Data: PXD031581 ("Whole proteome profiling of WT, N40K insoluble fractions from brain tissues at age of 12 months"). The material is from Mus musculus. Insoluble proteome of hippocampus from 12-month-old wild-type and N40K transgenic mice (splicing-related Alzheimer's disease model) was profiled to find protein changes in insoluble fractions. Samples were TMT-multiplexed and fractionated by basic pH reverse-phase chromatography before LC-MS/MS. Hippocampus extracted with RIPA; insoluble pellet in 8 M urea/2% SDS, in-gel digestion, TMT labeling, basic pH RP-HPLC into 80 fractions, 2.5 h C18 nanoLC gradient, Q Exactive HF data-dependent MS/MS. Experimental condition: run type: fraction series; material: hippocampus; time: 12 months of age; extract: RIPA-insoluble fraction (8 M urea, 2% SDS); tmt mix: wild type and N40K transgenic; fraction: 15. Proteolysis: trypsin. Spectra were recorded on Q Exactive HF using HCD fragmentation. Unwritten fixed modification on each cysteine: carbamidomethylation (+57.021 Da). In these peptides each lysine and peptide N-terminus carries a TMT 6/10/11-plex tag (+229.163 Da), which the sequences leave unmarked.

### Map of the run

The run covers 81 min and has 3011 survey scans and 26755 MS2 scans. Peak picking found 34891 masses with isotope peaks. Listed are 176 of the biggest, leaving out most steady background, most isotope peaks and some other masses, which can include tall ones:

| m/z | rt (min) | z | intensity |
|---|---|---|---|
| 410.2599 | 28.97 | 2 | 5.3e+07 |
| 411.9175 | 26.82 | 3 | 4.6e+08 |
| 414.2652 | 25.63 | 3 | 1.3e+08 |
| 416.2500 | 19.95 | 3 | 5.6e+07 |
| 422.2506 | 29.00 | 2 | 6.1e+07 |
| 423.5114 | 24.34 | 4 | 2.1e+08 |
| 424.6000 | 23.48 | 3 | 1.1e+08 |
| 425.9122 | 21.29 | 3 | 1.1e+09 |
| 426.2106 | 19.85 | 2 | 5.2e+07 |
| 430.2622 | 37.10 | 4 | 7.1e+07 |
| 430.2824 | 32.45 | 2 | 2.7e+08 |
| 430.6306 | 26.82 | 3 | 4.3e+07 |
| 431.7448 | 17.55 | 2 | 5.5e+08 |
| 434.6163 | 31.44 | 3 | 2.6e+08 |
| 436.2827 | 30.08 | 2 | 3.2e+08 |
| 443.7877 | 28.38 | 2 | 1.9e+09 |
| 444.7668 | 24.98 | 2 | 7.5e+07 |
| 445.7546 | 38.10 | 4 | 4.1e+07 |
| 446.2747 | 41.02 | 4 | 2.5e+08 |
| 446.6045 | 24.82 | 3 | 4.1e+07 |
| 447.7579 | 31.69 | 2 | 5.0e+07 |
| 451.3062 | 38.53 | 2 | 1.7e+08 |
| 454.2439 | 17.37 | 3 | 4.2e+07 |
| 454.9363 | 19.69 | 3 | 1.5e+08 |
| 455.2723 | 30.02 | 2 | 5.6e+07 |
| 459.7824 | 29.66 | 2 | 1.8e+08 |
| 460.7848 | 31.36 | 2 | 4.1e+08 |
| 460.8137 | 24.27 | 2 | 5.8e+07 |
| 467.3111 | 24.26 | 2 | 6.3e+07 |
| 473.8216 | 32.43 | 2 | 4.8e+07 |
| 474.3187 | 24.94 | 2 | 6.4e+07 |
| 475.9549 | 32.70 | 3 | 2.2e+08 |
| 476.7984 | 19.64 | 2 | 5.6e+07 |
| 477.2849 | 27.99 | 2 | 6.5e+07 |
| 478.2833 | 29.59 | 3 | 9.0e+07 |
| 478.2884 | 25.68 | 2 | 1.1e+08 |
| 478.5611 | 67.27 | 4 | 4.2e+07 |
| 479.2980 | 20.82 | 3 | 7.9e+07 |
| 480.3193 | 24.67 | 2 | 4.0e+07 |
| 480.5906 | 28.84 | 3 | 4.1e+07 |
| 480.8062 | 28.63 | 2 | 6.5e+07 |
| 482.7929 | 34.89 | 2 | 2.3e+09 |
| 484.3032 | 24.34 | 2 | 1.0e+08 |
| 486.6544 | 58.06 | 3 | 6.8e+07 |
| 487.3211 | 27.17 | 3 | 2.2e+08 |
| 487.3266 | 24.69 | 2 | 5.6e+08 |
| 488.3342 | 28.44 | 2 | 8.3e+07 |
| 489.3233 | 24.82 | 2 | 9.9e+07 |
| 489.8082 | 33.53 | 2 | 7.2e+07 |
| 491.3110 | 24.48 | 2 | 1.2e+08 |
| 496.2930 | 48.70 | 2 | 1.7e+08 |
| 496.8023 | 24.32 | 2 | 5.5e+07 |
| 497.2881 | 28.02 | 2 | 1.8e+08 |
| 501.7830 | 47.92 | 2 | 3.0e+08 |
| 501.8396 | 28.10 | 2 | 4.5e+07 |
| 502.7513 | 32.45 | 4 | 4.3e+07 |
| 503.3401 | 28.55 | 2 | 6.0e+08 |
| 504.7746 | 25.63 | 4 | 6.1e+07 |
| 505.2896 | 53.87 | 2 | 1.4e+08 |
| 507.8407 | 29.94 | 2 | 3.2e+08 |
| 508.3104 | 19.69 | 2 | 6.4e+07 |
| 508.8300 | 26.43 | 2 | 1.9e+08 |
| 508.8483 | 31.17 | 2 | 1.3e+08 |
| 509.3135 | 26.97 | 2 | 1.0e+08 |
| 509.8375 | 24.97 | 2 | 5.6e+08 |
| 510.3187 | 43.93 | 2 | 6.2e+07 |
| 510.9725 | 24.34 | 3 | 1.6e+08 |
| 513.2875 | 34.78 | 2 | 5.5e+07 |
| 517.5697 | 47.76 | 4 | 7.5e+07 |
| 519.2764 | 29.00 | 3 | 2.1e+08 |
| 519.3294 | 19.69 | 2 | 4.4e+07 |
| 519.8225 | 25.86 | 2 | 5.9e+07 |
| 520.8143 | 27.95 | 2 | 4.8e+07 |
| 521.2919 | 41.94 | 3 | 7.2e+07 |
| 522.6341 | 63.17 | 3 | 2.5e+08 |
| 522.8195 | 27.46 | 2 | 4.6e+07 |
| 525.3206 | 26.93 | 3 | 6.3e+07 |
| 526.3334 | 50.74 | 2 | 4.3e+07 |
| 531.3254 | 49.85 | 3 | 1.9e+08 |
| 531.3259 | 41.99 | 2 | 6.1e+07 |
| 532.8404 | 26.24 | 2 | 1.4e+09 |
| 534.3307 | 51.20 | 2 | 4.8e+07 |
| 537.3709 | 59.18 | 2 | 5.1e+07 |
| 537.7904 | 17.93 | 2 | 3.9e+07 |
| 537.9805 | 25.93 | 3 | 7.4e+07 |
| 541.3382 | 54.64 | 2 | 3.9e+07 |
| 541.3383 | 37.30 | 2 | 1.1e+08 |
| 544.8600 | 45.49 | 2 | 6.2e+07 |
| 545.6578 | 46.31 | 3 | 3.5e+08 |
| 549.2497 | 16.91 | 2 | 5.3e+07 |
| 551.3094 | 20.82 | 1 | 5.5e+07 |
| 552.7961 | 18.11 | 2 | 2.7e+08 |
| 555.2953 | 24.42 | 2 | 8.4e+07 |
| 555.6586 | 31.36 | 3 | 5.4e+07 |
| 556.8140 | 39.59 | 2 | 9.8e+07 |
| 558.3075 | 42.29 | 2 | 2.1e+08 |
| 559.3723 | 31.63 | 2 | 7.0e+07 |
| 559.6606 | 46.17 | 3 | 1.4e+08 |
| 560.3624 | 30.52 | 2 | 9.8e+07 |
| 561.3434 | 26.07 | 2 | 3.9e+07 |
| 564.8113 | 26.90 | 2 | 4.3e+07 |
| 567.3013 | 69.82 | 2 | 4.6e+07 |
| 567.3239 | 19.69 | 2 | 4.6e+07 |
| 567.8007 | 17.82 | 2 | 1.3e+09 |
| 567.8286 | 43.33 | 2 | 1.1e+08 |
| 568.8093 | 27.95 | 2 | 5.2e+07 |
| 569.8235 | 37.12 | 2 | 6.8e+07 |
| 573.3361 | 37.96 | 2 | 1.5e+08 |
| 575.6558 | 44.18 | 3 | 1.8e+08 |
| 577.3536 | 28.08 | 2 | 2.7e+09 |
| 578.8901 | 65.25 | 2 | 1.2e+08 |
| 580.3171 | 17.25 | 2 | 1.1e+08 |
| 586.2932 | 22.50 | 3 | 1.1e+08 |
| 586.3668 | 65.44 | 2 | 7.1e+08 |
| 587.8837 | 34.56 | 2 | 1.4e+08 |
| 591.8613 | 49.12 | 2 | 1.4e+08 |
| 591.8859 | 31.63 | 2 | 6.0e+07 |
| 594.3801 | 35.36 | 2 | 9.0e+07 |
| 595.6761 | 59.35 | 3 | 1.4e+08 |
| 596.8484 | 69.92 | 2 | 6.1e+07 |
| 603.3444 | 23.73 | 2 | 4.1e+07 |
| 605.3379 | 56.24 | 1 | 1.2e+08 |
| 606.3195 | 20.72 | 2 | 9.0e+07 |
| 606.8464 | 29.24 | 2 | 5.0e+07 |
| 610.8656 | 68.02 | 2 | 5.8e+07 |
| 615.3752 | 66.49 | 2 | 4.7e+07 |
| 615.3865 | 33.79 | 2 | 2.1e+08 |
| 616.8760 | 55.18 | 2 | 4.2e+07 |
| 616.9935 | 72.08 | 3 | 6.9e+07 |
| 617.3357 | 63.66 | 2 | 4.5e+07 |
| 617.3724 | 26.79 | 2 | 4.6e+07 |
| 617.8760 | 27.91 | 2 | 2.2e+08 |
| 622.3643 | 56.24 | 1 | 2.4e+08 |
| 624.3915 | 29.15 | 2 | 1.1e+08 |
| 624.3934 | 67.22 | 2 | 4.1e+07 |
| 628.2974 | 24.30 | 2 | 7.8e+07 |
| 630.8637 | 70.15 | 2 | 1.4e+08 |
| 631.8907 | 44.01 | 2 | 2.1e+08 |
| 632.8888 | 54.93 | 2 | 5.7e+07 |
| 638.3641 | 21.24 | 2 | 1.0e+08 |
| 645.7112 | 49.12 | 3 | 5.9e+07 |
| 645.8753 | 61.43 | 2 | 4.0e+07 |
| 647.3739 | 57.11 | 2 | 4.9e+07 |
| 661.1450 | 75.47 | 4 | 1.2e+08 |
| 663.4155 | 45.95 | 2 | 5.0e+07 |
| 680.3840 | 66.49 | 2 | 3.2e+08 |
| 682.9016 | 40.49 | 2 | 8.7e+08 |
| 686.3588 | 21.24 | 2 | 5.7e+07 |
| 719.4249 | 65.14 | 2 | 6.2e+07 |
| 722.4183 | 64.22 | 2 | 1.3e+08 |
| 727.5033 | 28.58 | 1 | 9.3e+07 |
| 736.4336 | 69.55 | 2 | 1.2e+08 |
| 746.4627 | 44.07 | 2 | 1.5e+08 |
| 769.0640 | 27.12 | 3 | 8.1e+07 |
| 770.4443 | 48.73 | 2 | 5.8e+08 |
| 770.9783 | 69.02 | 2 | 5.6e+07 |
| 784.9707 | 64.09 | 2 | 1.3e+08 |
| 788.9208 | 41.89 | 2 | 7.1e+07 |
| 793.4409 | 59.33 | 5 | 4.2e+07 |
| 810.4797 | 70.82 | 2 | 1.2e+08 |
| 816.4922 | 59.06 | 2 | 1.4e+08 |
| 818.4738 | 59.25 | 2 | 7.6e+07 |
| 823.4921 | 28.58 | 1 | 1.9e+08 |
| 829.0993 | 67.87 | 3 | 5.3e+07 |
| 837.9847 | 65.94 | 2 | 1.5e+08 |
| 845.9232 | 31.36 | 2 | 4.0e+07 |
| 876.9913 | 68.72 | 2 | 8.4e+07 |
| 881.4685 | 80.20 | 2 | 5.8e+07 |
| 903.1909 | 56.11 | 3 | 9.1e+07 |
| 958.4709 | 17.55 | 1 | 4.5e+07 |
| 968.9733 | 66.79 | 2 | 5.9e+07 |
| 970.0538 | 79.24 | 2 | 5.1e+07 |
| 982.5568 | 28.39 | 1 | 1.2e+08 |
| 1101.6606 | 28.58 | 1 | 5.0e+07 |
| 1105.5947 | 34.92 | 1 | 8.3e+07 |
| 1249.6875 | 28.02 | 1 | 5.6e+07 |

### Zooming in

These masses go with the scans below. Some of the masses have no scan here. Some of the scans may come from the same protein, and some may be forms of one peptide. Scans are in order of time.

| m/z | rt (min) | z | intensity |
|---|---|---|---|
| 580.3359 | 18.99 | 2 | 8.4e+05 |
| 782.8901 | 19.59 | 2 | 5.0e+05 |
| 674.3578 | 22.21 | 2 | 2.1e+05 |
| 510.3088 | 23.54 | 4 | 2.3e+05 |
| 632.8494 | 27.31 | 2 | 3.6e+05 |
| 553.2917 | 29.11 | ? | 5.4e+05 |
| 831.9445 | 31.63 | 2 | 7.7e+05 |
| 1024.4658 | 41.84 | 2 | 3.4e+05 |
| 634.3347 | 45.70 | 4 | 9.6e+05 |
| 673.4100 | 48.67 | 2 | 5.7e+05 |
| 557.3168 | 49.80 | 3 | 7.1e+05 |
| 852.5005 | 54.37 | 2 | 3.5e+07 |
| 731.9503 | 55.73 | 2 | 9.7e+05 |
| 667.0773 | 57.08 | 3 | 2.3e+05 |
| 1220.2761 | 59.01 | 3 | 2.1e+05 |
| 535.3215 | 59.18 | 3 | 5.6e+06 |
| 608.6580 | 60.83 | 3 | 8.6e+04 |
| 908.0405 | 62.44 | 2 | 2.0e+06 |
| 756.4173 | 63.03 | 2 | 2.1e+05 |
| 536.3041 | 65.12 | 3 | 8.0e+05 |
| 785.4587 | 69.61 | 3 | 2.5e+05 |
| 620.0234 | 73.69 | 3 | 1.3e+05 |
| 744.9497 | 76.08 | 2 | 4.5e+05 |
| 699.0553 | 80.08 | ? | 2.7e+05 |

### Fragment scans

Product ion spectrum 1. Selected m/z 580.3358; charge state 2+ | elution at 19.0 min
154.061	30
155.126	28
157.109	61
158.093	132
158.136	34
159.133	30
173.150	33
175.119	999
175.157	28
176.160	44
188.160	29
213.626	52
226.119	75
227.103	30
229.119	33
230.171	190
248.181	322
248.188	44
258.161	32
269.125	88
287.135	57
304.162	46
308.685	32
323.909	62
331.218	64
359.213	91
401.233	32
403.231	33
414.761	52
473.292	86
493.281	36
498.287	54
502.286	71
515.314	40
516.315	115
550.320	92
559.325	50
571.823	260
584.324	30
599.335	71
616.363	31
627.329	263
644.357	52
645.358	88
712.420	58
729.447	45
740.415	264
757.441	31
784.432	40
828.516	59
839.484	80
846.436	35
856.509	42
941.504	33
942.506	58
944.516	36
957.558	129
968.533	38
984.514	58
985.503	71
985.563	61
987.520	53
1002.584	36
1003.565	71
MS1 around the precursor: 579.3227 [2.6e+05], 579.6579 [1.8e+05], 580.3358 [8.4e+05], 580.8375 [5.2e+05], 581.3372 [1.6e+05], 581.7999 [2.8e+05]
Top hit: ERELVER, very high
Source protein: Centrosomal protein of 128 kDa (Cep128, Q8BI22) (or a close relative)
Identified fragments: 157.109 -> y1-H2O+; 158.093 -> y1-NH3+; 175.119 -> y1+; 229.119 -> int. VE; 230.171 -> tag ion; 287.135 -> y2-NH3+; 304.162 -> y2+; 331.218 -> a1+; 359.213 -> b1+; 401.233 -> y6++; 403.231 -> y3+; 493.281 -> b6++; 498.287 -> b2-NH3+; 515.314 -> b2+; 516.315 -> y4+; 571.823 -> prec-NH3++; 616.363 -> a3+; 627.329 -> b3-NH3+; 644.357 -> b3+; 645.358 -> y5+; 729.447 -> a4+; 740.415 -> b4-NH3+; 757.441 -> b4+; 784.432 -> y6-NH3+; 828.516 -> a5+; 839.484 -> b5-NH3+; 856.509 -> b5+; 968.533 -> b6-NH3+

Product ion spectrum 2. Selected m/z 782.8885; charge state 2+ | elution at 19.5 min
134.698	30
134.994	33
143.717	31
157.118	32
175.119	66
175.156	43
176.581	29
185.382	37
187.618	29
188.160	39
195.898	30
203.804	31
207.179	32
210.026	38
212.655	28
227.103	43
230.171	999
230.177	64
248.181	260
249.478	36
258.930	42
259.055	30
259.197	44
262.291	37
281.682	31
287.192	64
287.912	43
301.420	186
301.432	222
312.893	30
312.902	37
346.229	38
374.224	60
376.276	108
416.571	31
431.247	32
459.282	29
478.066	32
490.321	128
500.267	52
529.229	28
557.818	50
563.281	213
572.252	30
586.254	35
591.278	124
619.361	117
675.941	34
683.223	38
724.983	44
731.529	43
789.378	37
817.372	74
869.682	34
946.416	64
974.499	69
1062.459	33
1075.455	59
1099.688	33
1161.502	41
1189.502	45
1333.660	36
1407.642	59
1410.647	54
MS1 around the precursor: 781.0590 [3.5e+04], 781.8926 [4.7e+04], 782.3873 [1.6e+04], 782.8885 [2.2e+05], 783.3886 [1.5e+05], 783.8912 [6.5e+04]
Top hit: GSGCPEEENK, very high
Source protein: Glutamate receptor ionotropic, kainate 3 (Grik3, B1AS29)
Identified fragments: 230.171 -> tag ion; 259.197 -> a1+; 287.192 -> b1+; 346.229 -> a2+; 374.224 -> b2+; 376.276 -> y1+; 431.247 -> b3+; 490.321 -> y2+; 563.281 -> a4+; 591.278 -> b4+; 619.361 -> y3+; 789.378 -> a6+; 817.372 -> b6+; 946.416 -> b7+; 974.499 -> y6+; 1075.455 -> b8+; 1161.502 -> a9+; 1189.502 -> b9+

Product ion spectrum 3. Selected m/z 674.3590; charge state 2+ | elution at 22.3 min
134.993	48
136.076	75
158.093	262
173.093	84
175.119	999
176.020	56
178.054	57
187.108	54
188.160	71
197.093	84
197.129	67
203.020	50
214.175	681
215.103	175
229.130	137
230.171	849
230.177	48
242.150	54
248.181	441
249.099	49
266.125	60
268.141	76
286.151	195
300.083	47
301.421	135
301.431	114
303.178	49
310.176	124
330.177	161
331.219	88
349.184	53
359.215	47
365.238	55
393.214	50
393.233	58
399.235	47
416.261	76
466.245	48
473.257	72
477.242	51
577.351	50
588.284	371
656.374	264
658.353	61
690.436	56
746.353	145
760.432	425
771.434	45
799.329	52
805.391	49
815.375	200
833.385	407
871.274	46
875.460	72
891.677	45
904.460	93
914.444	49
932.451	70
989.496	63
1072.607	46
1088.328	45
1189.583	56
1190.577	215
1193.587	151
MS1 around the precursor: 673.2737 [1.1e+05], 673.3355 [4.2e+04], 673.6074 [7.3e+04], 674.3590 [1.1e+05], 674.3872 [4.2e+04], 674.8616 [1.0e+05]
Top hit: ENDSASVIQR, very high
Source protein: NMDA receptor synaptonuclear signaling and neuronal migration factor (Nsmf, Q99NF2)
Identified fragments: 158.093 -> y1-NH3+; 175.119 -> y1+; 187.108 -> int. SV; 230.171 -> tag ion; 242.150 -> int. IQ; 286.151 -> y2-NH3+; 303.178 -> y2+; 331.219 -> a1+; 359.215 -> b1+; 399.235 -> y3-NH3+; 416.261 -> y3+; 473.257 -> b2+; 588.284 -> b3+; 656.374 -> y6-NH3+; 746.353 -> b5+; 760.432 -> y7+; 805.391 -> a6+; 815.375 -> b6-H2O+; 833.385 -> b6+; 875.460 -> y8+; 904.460 -> a7+; 914.444 -> b7-H2O+; 932.451 -> b7+; 989.496 -> y9+

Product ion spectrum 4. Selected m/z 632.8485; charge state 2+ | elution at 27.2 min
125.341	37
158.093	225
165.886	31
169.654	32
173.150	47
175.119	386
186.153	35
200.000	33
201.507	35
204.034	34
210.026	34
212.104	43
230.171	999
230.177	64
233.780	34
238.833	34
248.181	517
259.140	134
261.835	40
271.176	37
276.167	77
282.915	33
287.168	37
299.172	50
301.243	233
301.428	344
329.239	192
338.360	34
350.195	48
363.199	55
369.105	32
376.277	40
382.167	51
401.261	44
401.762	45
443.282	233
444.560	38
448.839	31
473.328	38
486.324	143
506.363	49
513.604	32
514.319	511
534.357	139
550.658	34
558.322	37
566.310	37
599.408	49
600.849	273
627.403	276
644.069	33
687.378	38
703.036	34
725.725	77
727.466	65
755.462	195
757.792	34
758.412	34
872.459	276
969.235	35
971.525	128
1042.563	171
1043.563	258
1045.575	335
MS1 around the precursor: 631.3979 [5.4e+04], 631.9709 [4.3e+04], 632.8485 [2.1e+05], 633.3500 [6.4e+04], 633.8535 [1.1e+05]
Top hit: VNALQM[Oxidation]STR, very high
Source protein: Centrosomal protein of 128 kDa (Cep128, Q8BI22)
Identified fragments: 158.093 -> y1-NH3+; 175.119 -> y1+; 230.171 -> tag ion; 259.140 -> y2-NH3+; 276.167 -> y2+; 299.172 -> int. NAL; 301.243 -> a1+; 329.239 -> b1+; 363.199 -> y3+; 443.282 -> b2+; 486.324 -> a3+; 514.319 -> b3+; 599.408 -> a4+; 600.849 -> prec-CH4SO++; 627.403 -> b4+; 687.378 -> y6-CH4SO+; 727.466 -> a5+; 755.462 -> b5+; 758.412 -> y7-CH4SO+; 872.459 -> y8-CH4SO+; 971.525 -> b7-H2O+

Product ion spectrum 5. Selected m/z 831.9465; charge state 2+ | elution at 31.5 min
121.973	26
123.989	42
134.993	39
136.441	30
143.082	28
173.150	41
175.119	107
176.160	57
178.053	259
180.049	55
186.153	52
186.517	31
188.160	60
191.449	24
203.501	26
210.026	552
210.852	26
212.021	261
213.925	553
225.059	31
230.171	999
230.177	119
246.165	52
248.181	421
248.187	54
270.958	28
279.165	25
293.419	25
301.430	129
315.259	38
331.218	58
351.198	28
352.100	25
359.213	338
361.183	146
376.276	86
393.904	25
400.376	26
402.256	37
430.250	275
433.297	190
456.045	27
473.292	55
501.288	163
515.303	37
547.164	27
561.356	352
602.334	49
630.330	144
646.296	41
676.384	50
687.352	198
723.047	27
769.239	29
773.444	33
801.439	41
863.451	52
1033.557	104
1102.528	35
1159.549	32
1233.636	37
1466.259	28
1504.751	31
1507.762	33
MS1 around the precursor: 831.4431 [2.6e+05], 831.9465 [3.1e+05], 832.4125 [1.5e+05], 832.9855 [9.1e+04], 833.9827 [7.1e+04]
Top hit: EAAEGLGEDGAGK via the M+1 peak, very high
Source protein: Capping protein inhibiting regulator of actin like (Cracdl, E9Q3M9)
Identified fragments: 230.171 -> tag ion; 331.218 -> a1+; 359.213 -> b1+; 376.276 -> y1+; 402.256 -> a2+; 430.250 -> b2+; 433.297 -> y2+; 473.292 -> a3+; 501.288 -> b3+; 561.356 -> y4+; 602.334 -> a4+; 630.330 -> b4+; 676.384 -> y5+; 687.352 -> b5+

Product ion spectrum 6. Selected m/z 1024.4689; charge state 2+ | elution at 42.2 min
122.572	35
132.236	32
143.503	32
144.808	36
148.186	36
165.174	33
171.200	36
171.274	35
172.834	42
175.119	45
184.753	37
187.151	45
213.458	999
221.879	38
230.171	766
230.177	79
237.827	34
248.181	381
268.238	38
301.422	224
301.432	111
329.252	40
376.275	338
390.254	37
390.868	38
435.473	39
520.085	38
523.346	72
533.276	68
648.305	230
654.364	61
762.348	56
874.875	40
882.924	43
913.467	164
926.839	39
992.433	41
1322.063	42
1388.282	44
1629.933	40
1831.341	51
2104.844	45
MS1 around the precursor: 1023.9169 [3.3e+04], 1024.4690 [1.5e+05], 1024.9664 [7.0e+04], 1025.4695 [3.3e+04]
Top hit: no confident match

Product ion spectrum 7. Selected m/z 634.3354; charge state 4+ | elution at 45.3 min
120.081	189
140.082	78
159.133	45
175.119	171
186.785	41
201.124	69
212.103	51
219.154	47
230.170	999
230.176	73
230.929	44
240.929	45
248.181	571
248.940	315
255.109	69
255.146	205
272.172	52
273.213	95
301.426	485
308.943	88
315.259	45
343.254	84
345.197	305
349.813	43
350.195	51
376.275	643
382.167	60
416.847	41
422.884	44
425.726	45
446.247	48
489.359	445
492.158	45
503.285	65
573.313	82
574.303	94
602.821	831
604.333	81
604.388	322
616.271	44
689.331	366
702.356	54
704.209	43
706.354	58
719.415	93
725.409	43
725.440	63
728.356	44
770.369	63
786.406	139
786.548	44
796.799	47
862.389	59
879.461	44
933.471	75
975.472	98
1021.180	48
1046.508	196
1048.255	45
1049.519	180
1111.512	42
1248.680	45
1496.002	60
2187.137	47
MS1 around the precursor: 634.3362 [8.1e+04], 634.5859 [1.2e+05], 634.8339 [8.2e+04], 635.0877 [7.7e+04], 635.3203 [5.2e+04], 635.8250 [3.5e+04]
Top hit: DTQDRLQDRDTEIDDLK, very high
Source protein: Syntaphilin (Snph, Q80U23)
Identified fragments: 230.170 -> tag ion; 345.197 -> b1+; 376.275 -> y1+; 446.247 -> b2+; 489.359 -> y2+; 574.303 -> b3+; 604.388 -> y3+; 689.331 -> b4+; 719.415 -> y4+; 728.356 -> b10-NH3++

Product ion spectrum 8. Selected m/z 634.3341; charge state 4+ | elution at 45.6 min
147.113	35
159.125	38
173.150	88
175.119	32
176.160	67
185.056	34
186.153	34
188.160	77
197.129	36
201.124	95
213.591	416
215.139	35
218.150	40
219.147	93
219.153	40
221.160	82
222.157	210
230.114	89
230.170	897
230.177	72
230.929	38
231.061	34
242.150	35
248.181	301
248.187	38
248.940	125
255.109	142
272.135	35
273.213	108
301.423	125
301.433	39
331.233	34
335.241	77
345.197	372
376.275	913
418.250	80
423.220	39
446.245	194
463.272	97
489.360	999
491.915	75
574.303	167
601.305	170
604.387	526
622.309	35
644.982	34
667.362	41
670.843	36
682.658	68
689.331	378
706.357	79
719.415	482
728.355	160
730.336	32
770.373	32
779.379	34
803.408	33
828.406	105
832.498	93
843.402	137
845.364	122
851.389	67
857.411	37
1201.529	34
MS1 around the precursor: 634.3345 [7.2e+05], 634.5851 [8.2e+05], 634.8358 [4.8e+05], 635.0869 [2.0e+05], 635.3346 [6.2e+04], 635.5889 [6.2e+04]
Same precursor as scan 7 and at about the same time. The peaks in common include scan 7's b1+, b2+, b3+, b4+, y1+, y2+, y3+ and y4+.
Top hit: DTQDRLQDRDTEIDDLK, very high
Source protein: Syntaphilin (Snph, Q80U23)
Identified fragments: 230.114 -> int. TQ; 230.170 -> tag ion; 231.061 -> int. DD; 242.150 -> int. LQ; 272.135 -> int. DR; 345.197 -> b1+; 376.275 -> y1+; 418.250 -> a2+; 423.220 -> b5++; 446.245 -> b2+; 489.360 -> y2+; 574.303 -> b3+; 601.305 -> b8++; 604.387 -> y3+; 667.362 -> y9++; 670.843 -> b9-NH3++; 682.658 -> b15+++; 689.331 -> b4+; 719.415 -> y4+; 728.355 -> b10-NH3++; 828.406 -> b5-NH3+; 832.498 -> y5+; 843.402 -> b12-NH3++

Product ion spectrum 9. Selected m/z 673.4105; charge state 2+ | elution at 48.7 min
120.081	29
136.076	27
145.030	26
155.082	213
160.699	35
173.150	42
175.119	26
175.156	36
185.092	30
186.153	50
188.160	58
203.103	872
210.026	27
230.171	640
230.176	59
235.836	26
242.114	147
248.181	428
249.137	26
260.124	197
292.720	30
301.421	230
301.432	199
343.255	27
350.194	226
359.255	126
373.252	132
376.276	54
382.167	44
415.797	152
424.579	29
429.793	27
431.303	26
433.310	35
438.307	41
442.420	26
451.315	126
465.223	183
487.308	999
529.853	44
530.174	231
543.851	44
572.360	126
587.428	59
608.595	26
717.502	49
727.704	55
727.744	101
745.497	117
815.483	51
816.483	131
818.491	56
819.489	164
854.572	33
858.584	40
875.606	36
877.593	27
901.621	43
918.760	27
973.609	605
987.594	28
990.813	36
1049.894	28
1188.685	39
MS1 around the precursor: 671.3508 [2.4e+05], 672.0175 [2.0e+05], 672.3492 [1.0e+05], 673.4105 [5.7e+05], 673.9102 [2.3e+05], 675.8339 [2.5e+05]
Top hit: KGTLDLGPS, very high
Source protein: Fucose mutarotase (Fuom, Q8R2K1)
Identified fragments: 155.082 -> int. GP; 185.092 -> y2-H2O+; 203.103 -> y2+; 230.171 -> tag ion; 242.114 -> y3-H2O+; 260.124 -> y3+; 429.793 -> b4++; 487.308 -> b5++; 543.851 -> b6++; 572.360 -> b7++; 587.428 -> b1+; 717.502 -> a3+; 745.497 -> b3+; 858.584 -> b4+; 973.609 -> b5+

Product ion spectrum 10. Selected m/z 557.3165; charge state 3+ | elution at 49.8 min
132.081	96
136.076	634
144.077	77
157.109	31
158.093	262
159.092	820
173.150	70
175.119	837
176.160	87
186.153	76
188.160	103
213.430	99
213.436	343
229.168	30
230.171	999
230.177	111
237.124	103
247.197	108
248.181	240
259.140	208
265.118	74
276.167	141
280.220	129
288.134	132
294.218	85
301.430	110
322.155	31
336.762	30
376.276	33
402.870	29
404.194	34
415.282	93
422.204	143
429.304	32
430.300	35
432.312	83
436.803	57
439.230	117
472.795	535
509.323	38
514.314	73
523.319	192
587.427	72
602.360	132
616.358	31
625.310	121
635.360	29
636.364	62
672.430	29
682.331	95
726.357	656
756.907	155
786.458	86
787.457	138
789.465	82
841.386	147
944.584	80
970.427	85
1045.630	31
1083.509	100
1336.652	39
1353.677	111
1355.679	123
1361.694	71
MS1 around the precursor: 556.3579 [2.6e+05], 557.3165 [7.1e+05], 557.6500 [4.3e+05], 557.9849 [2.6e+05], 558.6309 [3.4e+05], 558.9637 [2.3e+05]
Top hit: KLEDTWYTR, very high
Source protein: Anoctamin-10 (Ano10, Q8BH79)
Identified fragments: 136.076 -> immonium Y; 157.109 -> y1-H2O+; 158.093 -> y1-NH3+; 159.092 -> immonium W; 175.119 -> y1+; 230.171 -> tag ion; 237.124 -> int. YT-CO; 259.140 -> y2-NH3+; 265.118 -> int. YT; 276.167 -> y2+; 288.134 -> int. TW; 294.218 -> b1++; 415.282 -> b3++; 422.204 -> y3-NH3+; 439.230 -> y3+; 472.795 -> b4++; 514.314 -> b5-H2O++; 523.319 -> b5++; 587.427 -> b1+; 616.358 -> b6++; 625.310 -> y4+; 726.357 -> y5+; 841.386 -> y6+; 944.584 -> b4+; 970.427 -> y7+; 1045.630 -> b5+; 1083.509 -> y8+

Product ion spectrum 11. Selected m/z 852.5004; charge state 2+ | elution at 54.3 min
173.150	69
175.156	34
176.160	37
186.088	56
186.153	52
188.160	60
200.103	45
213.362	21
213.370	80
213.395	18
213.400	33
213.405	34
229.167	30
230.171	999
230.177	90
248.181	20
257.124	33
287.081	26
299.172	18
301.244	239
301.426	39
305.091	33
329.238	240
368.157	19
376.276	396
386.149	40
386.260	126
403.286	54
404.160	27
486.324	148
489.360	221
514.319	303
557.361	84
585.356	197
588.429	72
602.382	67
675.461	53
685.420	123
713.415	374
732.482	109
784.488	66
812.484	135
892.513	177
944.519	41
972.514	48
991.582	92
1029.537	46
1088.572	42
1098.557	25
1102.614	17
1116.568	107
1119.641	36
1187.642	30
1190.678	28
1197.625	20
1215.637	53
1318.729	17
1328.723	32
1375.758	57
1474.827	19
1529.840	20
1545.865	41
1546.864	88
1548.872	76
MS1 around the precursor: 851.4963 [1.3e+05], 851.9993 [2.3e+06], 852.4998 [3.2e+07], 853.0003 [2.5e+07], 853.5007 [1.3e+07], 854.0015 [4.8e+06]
Top hit: VGQAQVCGSVLK, very high
Source protein: Syntaphilin (Snph, Q80U23)
Identified fragments: 186.088 -> int. GQ; 200.103 -> int. QA; 230.171 -> tag ion; 257.124 -> int. GQA; 287.081 -> int. CGS-H2O; 299.172 -> int. AQV; 301.244 -> a1+; 305.091 -> int. CGS; 329.238 -> b1+; 376.276 -> y1+; 386.260 -> b2+; 404.160 -> int. VCGS; 486.324 -> a3+; 489.360 -> y2+; 514.319 -> b3+; 557.361 -> a4+; 585.356 -> b4+; 588.429 -> y3+; 675.461 -> y4+; 685.420 -> a5+; 713.415 -> b5+; 732.482 -> y5+; 784.488 -> a6+; 812.484 -> b6+; 892.513 -> y6+; 944.519 -> a7+; 972.514 -> b7+; 991.582 -> y7+; 1029.537 -> b8+; 1088.572 -> a9+; 1098.557 -> b9-H2O+; 1102.614 -> y8-NH3+; 1116.568 -> b9+; 1119.641 -> y8+; 1187.642 -> a10+; 1190.678 -> y9+; 1197.625 -> b10-H2O+; 1215.637 -> b10+; 1318.729 -> y10+; 1328.723 -> b11+; 1375.758 -> y11+

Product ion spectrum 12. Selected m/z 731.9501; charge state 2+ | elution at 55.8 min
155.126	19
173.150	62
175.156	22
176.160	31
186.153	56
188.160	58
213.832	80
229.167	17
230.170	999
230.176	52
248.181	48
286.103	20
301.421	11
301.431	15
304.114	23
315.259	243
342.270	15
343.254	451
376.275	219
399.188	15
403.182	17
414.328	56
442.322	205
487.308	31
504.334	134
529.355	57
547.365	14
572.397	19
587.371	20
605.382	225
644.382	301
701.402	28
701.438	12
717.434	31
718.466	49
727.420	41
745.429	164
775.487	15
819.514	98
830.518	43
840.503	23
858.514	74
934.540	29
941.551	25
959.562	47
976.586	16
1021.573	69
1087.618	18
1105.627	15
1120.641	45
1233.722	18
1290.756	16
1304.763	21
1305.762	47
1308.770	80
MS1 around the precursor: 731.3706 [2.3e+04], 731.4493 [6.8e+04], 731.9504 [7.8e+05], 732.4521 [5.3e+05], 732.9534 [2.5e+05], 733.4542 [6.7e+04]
Top hit: LVSDTITQK, very high
Source protein: Dystonin (Dst, Q91ZU6)
Identified fragments: 230.170 -> tag ion; 286.103 -> int. SDT-H2O; 304.114 -> int. SDT; 315.259 -> a1+; 343.254 -> b1+; 376.275 -> y1+; 403.182 -> int. VSDT; 414.328 -> a2+; 442.322 -> b2+; 487.308 -> y2-NH3+; 504.334 -> y2+; 529.355 -> b3+; 587.371 -> y3-H2O+; 605.382 -> y3+; 644.382 -> b4+; 701.438 -> y4-NH3+; 717.434 -> a5+; 718.466 -> y4+; 727.420 -> b5-H2O+; 745.429 -> b5+; 819.514 -> y5+; 830.518 -> a6+; 840.503 -> b6-H2O+; 858.514 -> b6+; 934.540 -> y6+; 941.551 -> b7-H2O+; 959.562 -> b7+; 1021.573 -> y7+; 1087.618 -> b8+; 1120.641 -> y8+

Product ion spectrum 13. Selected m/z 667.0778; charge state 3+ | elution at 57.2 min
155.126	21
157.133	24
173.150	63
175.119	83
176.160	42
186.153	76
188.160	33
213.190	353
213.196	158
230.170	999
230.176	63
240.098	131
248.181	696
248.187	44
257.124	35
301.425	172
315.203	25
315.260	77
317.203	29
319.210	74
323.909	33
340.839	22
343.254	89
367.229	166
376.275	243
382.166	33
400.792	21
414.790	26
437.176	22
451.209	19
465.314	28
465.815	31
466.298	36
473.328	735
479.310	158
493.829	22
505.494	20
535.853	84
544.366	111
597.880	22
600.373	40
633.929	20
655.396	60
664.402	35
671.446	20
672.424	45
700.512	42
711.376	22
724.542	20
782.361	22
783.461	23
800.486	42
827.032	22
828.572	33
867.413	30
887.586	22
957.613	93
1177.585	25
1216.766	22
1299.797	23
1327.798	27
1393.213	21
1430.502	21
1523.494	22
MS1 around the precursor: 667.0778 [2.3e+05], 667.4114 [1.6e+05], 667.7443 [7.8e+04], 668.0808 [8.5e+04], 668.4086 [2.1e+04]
Top hit: LKQEIEQQAPK, very high
Source protein: Dystonin (Dst, Q91ZU6)
Identified fragments: 230.170 -> tag ion; 315.260 -> a1+; 343.254 -> b1+; 376.275 -> y1+; 414.790 -> b3++; 473.328 -> y2+; 479.310 -> b4++; 535.853 -> b5++; 544.366 -> y3+; 600.373 -> b6++; 655.396 -> y4-NH3+; 664.402 -> b7++; 672.424 -> y4+; 700.512 -> b2+; 783.461 -> y5-NH3+; 800.486 -> y5+; 828.572 -> b3+; 957.613 -> b4+; 1299.797 -> a7+; 1327.798 -> b7+

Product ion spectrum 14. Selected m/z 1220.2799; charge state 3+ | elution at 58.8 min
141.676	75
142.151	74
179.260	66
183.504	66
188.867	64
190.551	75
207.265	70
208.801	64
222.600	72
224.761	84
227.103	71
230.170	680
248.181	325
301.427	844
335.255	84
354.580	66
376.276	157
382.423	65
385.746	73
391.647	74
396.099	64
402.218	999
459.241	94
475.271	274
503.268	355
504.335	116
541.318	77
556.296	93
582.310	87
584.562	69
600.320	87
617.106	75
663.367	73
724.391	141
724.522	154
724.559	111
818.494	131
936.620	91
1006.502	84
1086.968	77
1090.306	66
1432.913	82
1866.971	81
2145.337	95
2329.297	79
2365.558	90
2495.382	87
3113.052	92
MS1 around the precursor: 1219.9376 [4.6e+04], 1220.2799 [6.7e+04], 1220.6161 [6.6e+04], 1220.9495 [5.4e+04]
Top hit: GDTPPPETITDTNLETPSDTERQDQSVQK via the M+1 peak, high
Source protein: Capping protein inhibiting regulator of actin like (Cracdl, E9Q3M9)
Identified fragments: 230.170 -> tag ion; 376.276 -> y1+; 402.218 -> b2+; 475.271 -> a3+; 503.268 -> b3+; 504.335 -> y2+; 582.310 -> b4-H2O+; 600.320 -> b4+; 724.391 -> y10++; 818.494 -> y5+; 1006.502 -> b8-H2O+

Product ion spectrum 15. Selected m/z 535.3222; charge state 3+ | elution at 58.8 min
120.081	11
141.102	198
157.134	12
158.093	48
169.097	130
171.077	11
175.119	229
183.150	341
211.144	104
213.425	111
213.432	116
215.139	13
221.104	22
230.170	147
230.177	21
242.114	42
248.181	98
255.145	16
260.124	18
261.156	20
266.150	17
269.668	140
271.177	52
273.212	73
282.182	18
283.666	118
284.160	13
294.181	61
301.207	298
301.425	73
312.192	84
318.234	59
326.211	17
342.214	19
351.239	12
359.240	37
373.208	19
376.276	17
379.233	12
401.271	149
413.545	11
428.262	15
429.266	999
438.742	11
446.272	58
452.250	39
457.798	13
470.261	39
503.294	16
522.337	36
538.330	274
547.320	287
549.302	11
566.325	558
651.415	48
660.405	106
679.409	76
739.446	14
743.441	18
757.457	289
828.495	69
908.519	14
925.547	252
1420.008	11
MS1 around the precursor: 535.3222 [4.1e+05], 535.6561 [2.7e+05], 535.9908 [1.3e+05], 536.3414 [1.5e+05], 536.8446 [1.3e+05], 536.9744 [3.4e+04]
Top hit: AQHLPAPITSALR, very high
Source protein: Alpha-tubulin N-acetyltransferase 1 (Atat1, Q8K341)
Identified fragments: 141.102 -> int. PA-CO; 158.093 -> y1-NH3+; 169.097 -> int. PA; 175.119 -> y1+; 183.150 -> int. LP-CO; 211.144 -> int. LP; 215.139 -> int. IT; 230.170 -> tag ion; 242.114 -> int. TSA-H2O; 260.124 -> int. TSA; 266.150 -> int. PAP; 271.177 -> y2-NH3+; 273.212 -> a1+; 282.182 -> int. LPA; 283.666 -> b3++; 294.181 -> int. PIT-H2O; 301.207 -> b1+; 312.192 -> int. PIT; 342.214 -> y3-NH3+; 359.240 -> y3+; 373.208 -> int. ITSA; 379.233 -> y7++; 401.271 -> a2+; 428.262 -> y4-H2O+; 429.266 -> b2+; 446.272 -> y4+; 470.261 -> int. PITSA; 538.330 -> a3+; 547.320 -> y5+; 549.302 -> b3-NH3+; 566.325 -> b3+; 651.415 -> a4+; 660.405 -> y6+; 679.409 -> b4+; 739.446 -> y7-H2O+; 757.457 -> y7+; 828.495 -> y8+; 908.519 -> y9-NH3+; 925.547 -> y9+

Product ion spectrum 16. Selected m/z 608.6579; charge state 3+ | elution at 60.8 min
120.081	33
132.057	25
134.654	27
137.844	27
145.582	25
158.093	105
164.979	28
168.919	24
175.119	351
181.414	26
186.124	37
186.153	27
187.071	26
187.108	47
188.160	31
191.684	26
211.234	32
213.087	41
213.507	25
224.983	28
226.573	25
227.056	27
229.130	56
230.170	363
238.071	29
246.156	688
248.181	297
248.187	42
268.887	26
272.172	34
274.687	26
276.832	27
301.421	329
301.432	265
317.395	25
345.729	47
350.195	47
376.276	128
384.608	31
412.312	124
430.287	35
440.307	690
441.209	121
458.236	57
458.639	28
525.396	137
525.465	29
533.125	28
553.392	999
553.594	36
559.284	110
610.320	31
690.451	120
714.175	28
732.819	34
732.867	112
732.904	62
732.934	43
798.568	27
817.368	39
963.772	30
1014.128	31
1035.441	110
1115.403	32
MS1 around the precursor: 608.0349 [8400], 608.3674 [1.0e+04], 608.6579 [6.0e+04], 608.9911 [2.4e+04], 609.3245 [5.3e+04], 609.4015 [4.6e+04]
Top hit: PLLHVSMEETPDAR, very high
Source protein: Capping protein inhibiting regulator of actin like (Cracdl, E9Q3M9)
Identified fragments: 158.093 -> y1-NH3+; 175.119 -> y1+; 187.071 -> int. DA; 187.108 -> int. VS; 213.087 -> int. PD; 229.130 -> y2-NH3+; 230.170 -> tag ion; 246.156 -> y2+; 345.729 -> b4++; 412.312 -> a2+; 440.307 -> b2+; 441.209 -> y4-NH3+; 458.236 -> y4+; 525.396 -> a3+; 553.392 -> b3+; 559.284 -> y5+; 690.451 -> b4+; 817.368 -> y7+; 1035.441 -> y9+

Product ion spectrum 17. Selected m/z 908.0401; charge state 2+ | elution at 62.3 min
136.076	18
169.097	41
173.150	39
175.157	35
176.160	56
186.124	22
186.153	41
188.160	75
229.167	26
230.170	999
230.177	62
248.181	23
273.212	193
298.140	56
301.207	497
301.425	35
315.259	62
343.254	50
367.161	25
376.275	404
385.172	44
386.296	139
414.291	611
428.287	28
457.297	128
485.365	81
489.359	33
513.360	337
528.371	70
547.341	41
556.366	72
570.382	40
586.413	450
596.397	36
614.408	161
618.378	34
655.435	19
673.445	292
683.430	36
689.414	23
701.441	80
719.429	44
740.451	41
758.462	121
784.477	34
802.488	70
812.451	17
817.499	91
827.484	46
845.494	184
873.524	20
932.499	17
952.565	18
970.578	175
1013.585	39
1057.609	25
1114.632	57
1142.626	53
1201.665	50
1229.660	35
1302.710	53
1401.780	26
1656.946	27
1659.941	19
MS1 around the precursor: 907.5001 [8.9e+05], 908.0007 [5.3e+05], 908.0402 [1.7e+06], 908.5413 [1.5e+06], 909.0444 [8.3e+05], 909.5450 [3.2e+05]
Top hit: ALVTSGSPAESPLK, very high
Source protein: Capping protein inhibiting regulator of actin like (Cracdl, E9Q3M9)
Identified fragments: 169.097 -> int. PA; 230.170 -> tag ion; 273.212 -> a1+; 298.140 -> int. PAE; 301.207 -> b1+; 376.275 -> y1+; 385.172 -> int. SPAE; 386.296 -> a2+; 414.291 -> b2+; 485.365 -> a3+; 489.359 -> y2+; 513.360 -> b3+; 586.413 -> y3+; 596.397 -> b4-H2O+; 614.408 -> b4+; 655.435 -> y4-H2O+; 673.445 -> y4+; 683.430 -> b5-H2O+; 701.441 -> b5+; 740.451 -> b6-H2O+; 758.462 -> b6+; 784.477 -> y5-H2O+; 802.488 -> y5+; 817.499 -> a7+; 827.484 -> b7-H2O+; 845.494 -> b7+; 873.524 -> y6+; 952.565 -> y7-H2O+; 970.578 -> y7+; 1013.585 -> b9+; 1057.609 -> y8+; 1114.632 -> y9+; 1142.626 -> b10+; 1201.665 -> y10+; 1229.660 -> b11+; 1302.710 -> y11+; 1401.780 -> y12+
Likely interfering peptide: INVYYNEAAGNK [z=2] - 457.297 -> b2+; 547.341 -> y3+; 556.366 -> b3+; 618.378 -> y4+; 689.414 -> y5+; 719.429 -> b4+; 932.499 -> y7+

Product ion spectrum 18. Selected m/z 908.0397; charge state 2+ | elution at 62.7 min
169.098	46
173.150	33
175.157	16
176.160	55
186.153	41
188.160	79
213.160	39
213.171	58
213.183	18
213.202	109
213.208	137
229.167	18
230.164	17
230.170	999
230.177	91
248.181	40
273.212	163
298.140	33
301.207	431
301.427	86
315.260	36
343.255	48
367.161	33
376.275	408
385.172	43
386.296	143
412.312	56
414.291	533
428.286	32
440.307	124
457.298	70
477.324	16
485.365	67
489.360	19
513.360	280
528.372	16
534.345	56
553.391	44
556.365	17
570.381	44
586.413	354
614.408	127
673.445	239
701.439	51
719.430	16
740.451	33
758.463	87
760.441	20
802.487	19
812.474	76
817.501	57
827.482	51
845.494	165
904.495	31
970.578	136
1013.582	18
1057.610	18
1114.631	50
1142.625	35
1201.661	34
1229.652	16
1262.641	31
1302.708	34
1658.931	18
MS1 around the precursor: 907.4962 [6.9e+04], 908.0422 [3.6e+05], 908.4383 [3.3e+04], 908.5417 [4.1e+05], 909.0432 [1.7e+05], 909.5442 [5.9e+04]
Same precursor as scan 17 and at about the same time. The peaks in common include that scan's y3+, y4+, y5+, y7+, y8+, y9+, y10+ and y11+.
Top hit: ALVTSGSPAESPLK, very high
Source protein: Capping protein inhibiting regulator of actin like (Cracdl, E9Q3M9)
Identified fragments: 169.098 -> int. PA; 213.160 -> int. LV; 230.170 -> tag ion; 273.212 -> a1+; 298.140 -> int. PAE; 301.207 -> b1+; 376.275 -> y1+; 385.172 -> int. SPAE; 386.296 -> a2+; 414.291 -> b2+; 485.365 -> a3+; 489.360 -> y2+; 513.360 -> b3+; 586.413 -> y3+; 614.408 -> b4+; 673.445 -> y4+; 701.439 -> b5+; 740.451 -> b6-H2O+; 758.463 -> b6+; 802.487 -> y5+; 817.501 -> a7+; 827.482 -> b7-H2O+; 845.494 -> b7+; 970.578 -> y7+; 1013.582 -> b9+; 1057.610 -> y8+; 1114.631 -> y9+; 1142.625 -> b10+; 1201.661 -> y10+; 1229.652 -> b11+; 1302.708 -> y11+

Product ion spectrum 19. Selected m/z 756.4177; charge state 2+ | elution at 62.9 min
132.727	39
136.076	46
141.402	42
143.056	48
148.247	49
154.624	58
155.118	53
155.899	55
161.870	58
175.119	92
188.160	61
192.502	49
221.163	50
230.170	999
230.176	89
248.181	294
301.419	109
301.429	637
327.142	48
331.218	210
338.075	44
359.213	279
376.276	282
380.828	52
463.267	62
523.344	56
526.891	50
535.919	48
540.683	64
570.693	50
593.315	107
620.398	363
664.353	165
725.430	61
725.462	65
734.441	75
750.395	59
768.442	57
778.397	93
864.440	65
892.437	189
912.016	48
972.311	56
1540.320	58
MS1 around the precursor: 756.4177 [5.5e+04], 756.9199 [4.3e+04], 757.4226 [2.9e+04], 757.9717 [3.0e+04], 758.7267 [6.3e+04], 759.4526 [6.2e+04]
Top hit: EFSANNPFK, very high
Source protein: Chromodomain helicase DNA binding protein 3 (Chd3, B1AR17)
Identified fragments: 230.170 -> tag ion; 331.218 -> a1+; 359.213 -> b1+; 376.276 -> y1+; 523.344 -> y2+; 593.315 -> b3+; 620.398 -> y3+; 664.353 -> b4+; 734.441 -> y4+; 750.395 -> a5+; 778.397 -> b5+; 864.440 -> a6+; 892.437 -> b6+

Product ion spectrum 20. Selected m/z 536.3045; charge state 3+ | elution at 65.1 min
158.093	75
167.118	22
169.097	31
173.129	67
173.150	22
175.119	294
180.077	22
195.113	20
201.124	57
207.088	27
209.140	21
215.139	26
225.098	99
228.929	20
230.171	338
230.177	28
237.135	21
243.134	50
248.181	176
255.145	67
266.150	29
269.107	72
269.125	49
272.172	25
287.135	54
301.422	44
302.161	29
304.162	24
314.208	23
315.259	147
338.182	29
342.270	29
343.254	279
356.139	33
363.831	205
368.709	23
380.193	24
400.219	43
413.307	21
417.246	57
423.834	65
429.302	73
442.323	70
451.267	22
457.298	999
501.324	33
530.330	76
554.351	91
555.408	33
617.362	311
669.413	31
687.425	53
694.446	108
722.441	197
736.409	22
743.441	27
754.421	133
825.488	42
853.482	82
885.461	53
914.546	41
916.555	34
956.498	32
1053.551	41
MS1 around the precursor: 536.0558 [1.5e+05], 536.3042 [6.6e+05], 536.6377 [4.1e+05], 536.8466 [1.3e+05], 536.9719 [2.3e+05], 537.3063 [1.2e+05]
Top hit: INPPAMHSILER, very high
Source protein: Autophagy-related protein 2 homolog B (Atg2b, Q80XK6)
Identified fragments: 158.093 -> y1-NH3+; 167.118 -> int. PP-CO; 169.097 -> int. PA; 173.129 -> int. SI-CO; 175.119 -> y1+; 195.113 -> int. PP; 201.124 -> int. SI; 207.088 -> int. HS-H2O; 215.139 -> int. LE-CO; 225.098 -> int. HS; 230.171 -> tag ion; 243.134 -> int. LE; 266.150 -> int. PPA; 269.107 -> int. MH; 287.135 -> y2-NH3+; 304.162 -> y2+; 314.208 -> int. SIL; 315.259 -> a1+; 338.182 -> int. HSI; 343.254 -> b1+; 356.139 -> int. MHS; 368.709 -> y6-H2O++; 380.193 -> int. NPPA; 400.219 -> y3-NH3+; 417.246 -> y3+; 429.302 -> a2+; 451.267 -> int. HSIL; 457.298 -> b2+; 530.330 -> y4+; 554.351 -> b3+; 617.362 -> y5+; 694.446 -> a5+; 722.441 -> b5+; 736.409 -> y6-H2O+; 754.421 -> y6+; 825.488 -> a6+; 853.482 -> b6+; 885.461 -> y7+; 956.498 -> y8+; 1053.551 -> y9+

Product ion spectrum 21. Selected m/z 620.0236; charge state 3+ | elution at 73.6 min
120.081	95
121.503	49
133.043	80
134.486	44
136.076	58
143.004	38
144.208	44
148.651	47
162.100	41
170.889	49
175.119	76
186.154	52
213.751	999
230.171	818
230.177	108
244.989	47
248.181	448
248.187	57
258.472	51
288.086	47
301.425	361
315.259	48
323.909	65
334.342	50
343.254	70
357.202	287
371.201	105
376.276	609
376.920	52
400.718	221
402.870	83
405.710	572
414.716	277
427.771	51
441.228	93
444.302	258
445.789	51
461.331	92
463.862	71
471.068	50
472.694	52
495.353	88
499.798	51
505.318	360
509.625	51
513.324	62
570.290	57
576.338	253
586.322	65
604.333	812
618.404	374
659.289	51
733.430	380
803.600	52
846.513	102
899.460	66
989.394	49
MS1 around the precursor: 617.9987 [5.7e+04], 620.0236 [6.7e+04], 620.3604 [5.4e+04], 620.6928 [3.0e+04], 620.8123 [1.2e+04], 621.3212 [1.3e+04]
Top hit: ITCHSALLDLEK, very high
Source protein: Nondiscriminating glutamyl-tRNA synthetase EARS2, mitochondrial (Ears2, Q9CXJ1)
Identified fragments: 133.043 -> immonium C(cam); 230.171 -> tag ion; 315.259 -> a1+; 343.254 -> b1+; 371.201 -> b4++; 376.276 -> y1+; 405.710 -> b5-H2O++; 414.716 -> b5++; 441.228 -> b6-H2O++; 444.302 -> b2+; 505.318 -> y2+; 576.338 -> a3+; 586.322 -> b3-H2O+; 604.333 -> b3+; 618.404 -> y3+; 733.430 -> y4+; 846.513 -> y5+; 899.460 -> b6+

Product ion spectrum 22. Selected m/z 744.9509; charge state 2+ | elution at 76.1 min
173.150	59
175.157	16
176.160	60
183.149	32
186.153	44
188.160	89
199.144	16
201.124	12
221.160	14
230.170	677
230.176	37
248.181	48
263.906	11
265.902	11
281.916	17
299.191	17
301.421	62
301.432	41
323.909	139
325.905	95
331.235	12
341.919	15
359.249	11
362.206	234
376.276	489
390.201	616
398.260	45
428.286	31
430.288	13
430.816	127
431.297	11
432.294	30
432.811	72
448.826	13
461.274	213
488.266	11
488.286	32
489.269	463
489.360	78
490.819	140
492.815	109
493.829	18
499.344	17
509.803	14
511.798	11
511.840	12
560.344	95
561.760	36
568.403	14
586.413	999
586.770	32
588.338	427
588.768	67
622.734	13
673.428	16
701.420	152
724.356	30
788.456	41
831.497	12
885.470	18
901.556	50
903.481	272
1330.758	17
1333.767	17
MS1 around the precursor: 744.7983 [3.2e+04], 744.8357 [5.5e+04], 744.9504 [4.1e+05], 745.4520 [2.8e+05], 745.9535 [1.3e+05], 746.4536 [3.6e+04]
Top hit: CVVLSDPLK, very high
Source protein: Trafficking protein particle complex subunit 10 (Trappc10, Q3TLI0)
Identified fragments: 199.144 -> int. VV; 201.124 -> int. LS; 230.170 -> tag ion; 359.249 -> y1-NH3+; 362.206 -> a1+; 376.276 -> y1+; 390.201 -> b1+; 461.274 -> a2+; 489.269 -> b2+; 489.360 -> y2+; 560.344 -> a3+; 568.403 -> y3-H2O+; 586.413 -> y3+; 588.338 -> b3+; 673.428 -> a4+; 701.420 -> b4+; 788.456 -> b5+; 885.470 -> b6-H2O+; 901.556 -> y6+; 903.481 -> b6+

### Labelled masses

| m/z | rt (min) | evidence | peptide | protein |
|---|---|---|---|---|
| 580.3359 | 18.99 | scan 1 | ERELVER | Cep128 (or a close relative) |
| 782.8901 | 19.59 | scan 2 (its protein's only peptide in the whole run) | GSGCPEEENK | Grik3 (rests on one peptide) |
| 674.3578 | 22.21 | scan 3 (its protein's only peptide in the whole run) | ENDSASVIQR | Nsmf (rests on one peptide) |
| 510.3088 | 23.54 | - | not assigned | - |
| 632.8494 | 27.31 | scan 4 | VNALQM[Oxidation]STR | Cep128 |
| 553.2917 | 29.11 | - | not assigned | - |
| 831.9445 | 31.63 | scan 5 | EAAEGLGEDGAGK via the M+1 peak | Cracdl |
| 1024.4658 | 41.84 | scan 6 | not assigned | - |
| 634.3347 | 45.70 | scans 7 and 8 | DTQDRLQDRDTEIDDLK | Snph |
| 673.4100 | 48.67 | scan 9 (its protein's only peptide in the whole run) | KGTLDLGPS | Fuom (rests on one peptide) |
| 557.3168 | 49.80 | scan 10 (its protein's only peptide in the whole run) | KLEDTWYTR | Ano10 (rests on one peptide) |
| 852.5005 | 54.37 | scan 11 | VGQAQVCGSVLK | Snph |
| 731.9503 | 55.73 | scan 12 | LVSDTITQK | Dst |
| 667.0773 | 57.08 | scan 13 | LKQEIEQQAPK | Dst |
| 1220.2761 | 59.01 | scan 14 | GDTPPPETITDTNLETPSDTERQDQSVQK via the M+1 peak | Cracdl |
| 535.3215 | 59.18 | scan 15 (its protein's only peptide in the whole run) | AQHLPAPITSALR | Atat1 (rests on one peptide) |
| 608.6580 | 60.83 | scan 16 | PLLHVSMEETPDAR | Cracdl |
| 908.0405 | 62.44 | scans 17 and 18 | ALVTSGSPAESPLK | Cracdl |
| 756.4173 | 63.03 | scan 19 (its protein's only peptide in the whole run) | EFSANNPFK | Chd3 (rests on one peptide) |
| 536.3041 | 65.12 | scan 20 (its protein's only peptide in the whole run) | INPPAMHSILER | Atg2b (rests on one peptide) |
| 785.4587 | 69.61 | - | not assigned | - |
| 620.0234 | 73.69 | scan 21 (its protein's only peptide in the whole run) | ITCHSALLDLEK | Ears2 (rests on one peptide) |
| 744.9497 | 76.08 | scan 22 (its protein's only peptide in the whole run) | CVVLSDPLK | Trappc10 (rests on one peptide) |
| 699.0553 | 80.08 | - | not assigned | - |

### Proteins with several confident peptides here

- Scans 1 and 4: 2 peptides of Centrosomal protein of 128 kDa (Cep128, Q8BI22). These scans cover residues 233-239 and 954-962 of its 1102 residues. 1 of the peptides could also come from a close relative.
- Scans 5, 14, 16, 17 and 18: 4 peptides of Capping protein inhibiting regulator of actin like (Cracdl, E9Q3M9). These scans cover residues 13-25, 272-285, 658-686 and 724-737 of its 1175 residues.
- Scans 7, 8 and 11: 2 peptides of Syntaphilin (Snph, Q80U23). These scans cover residues 95-111 and 332-343 of its 495 residues.
- Scans 12 and 13: 2 peptides of Dystonin (Dst, Q91ZU6). These scans cover residues 4713-4723 and 5633-5641 of its 7393 residues.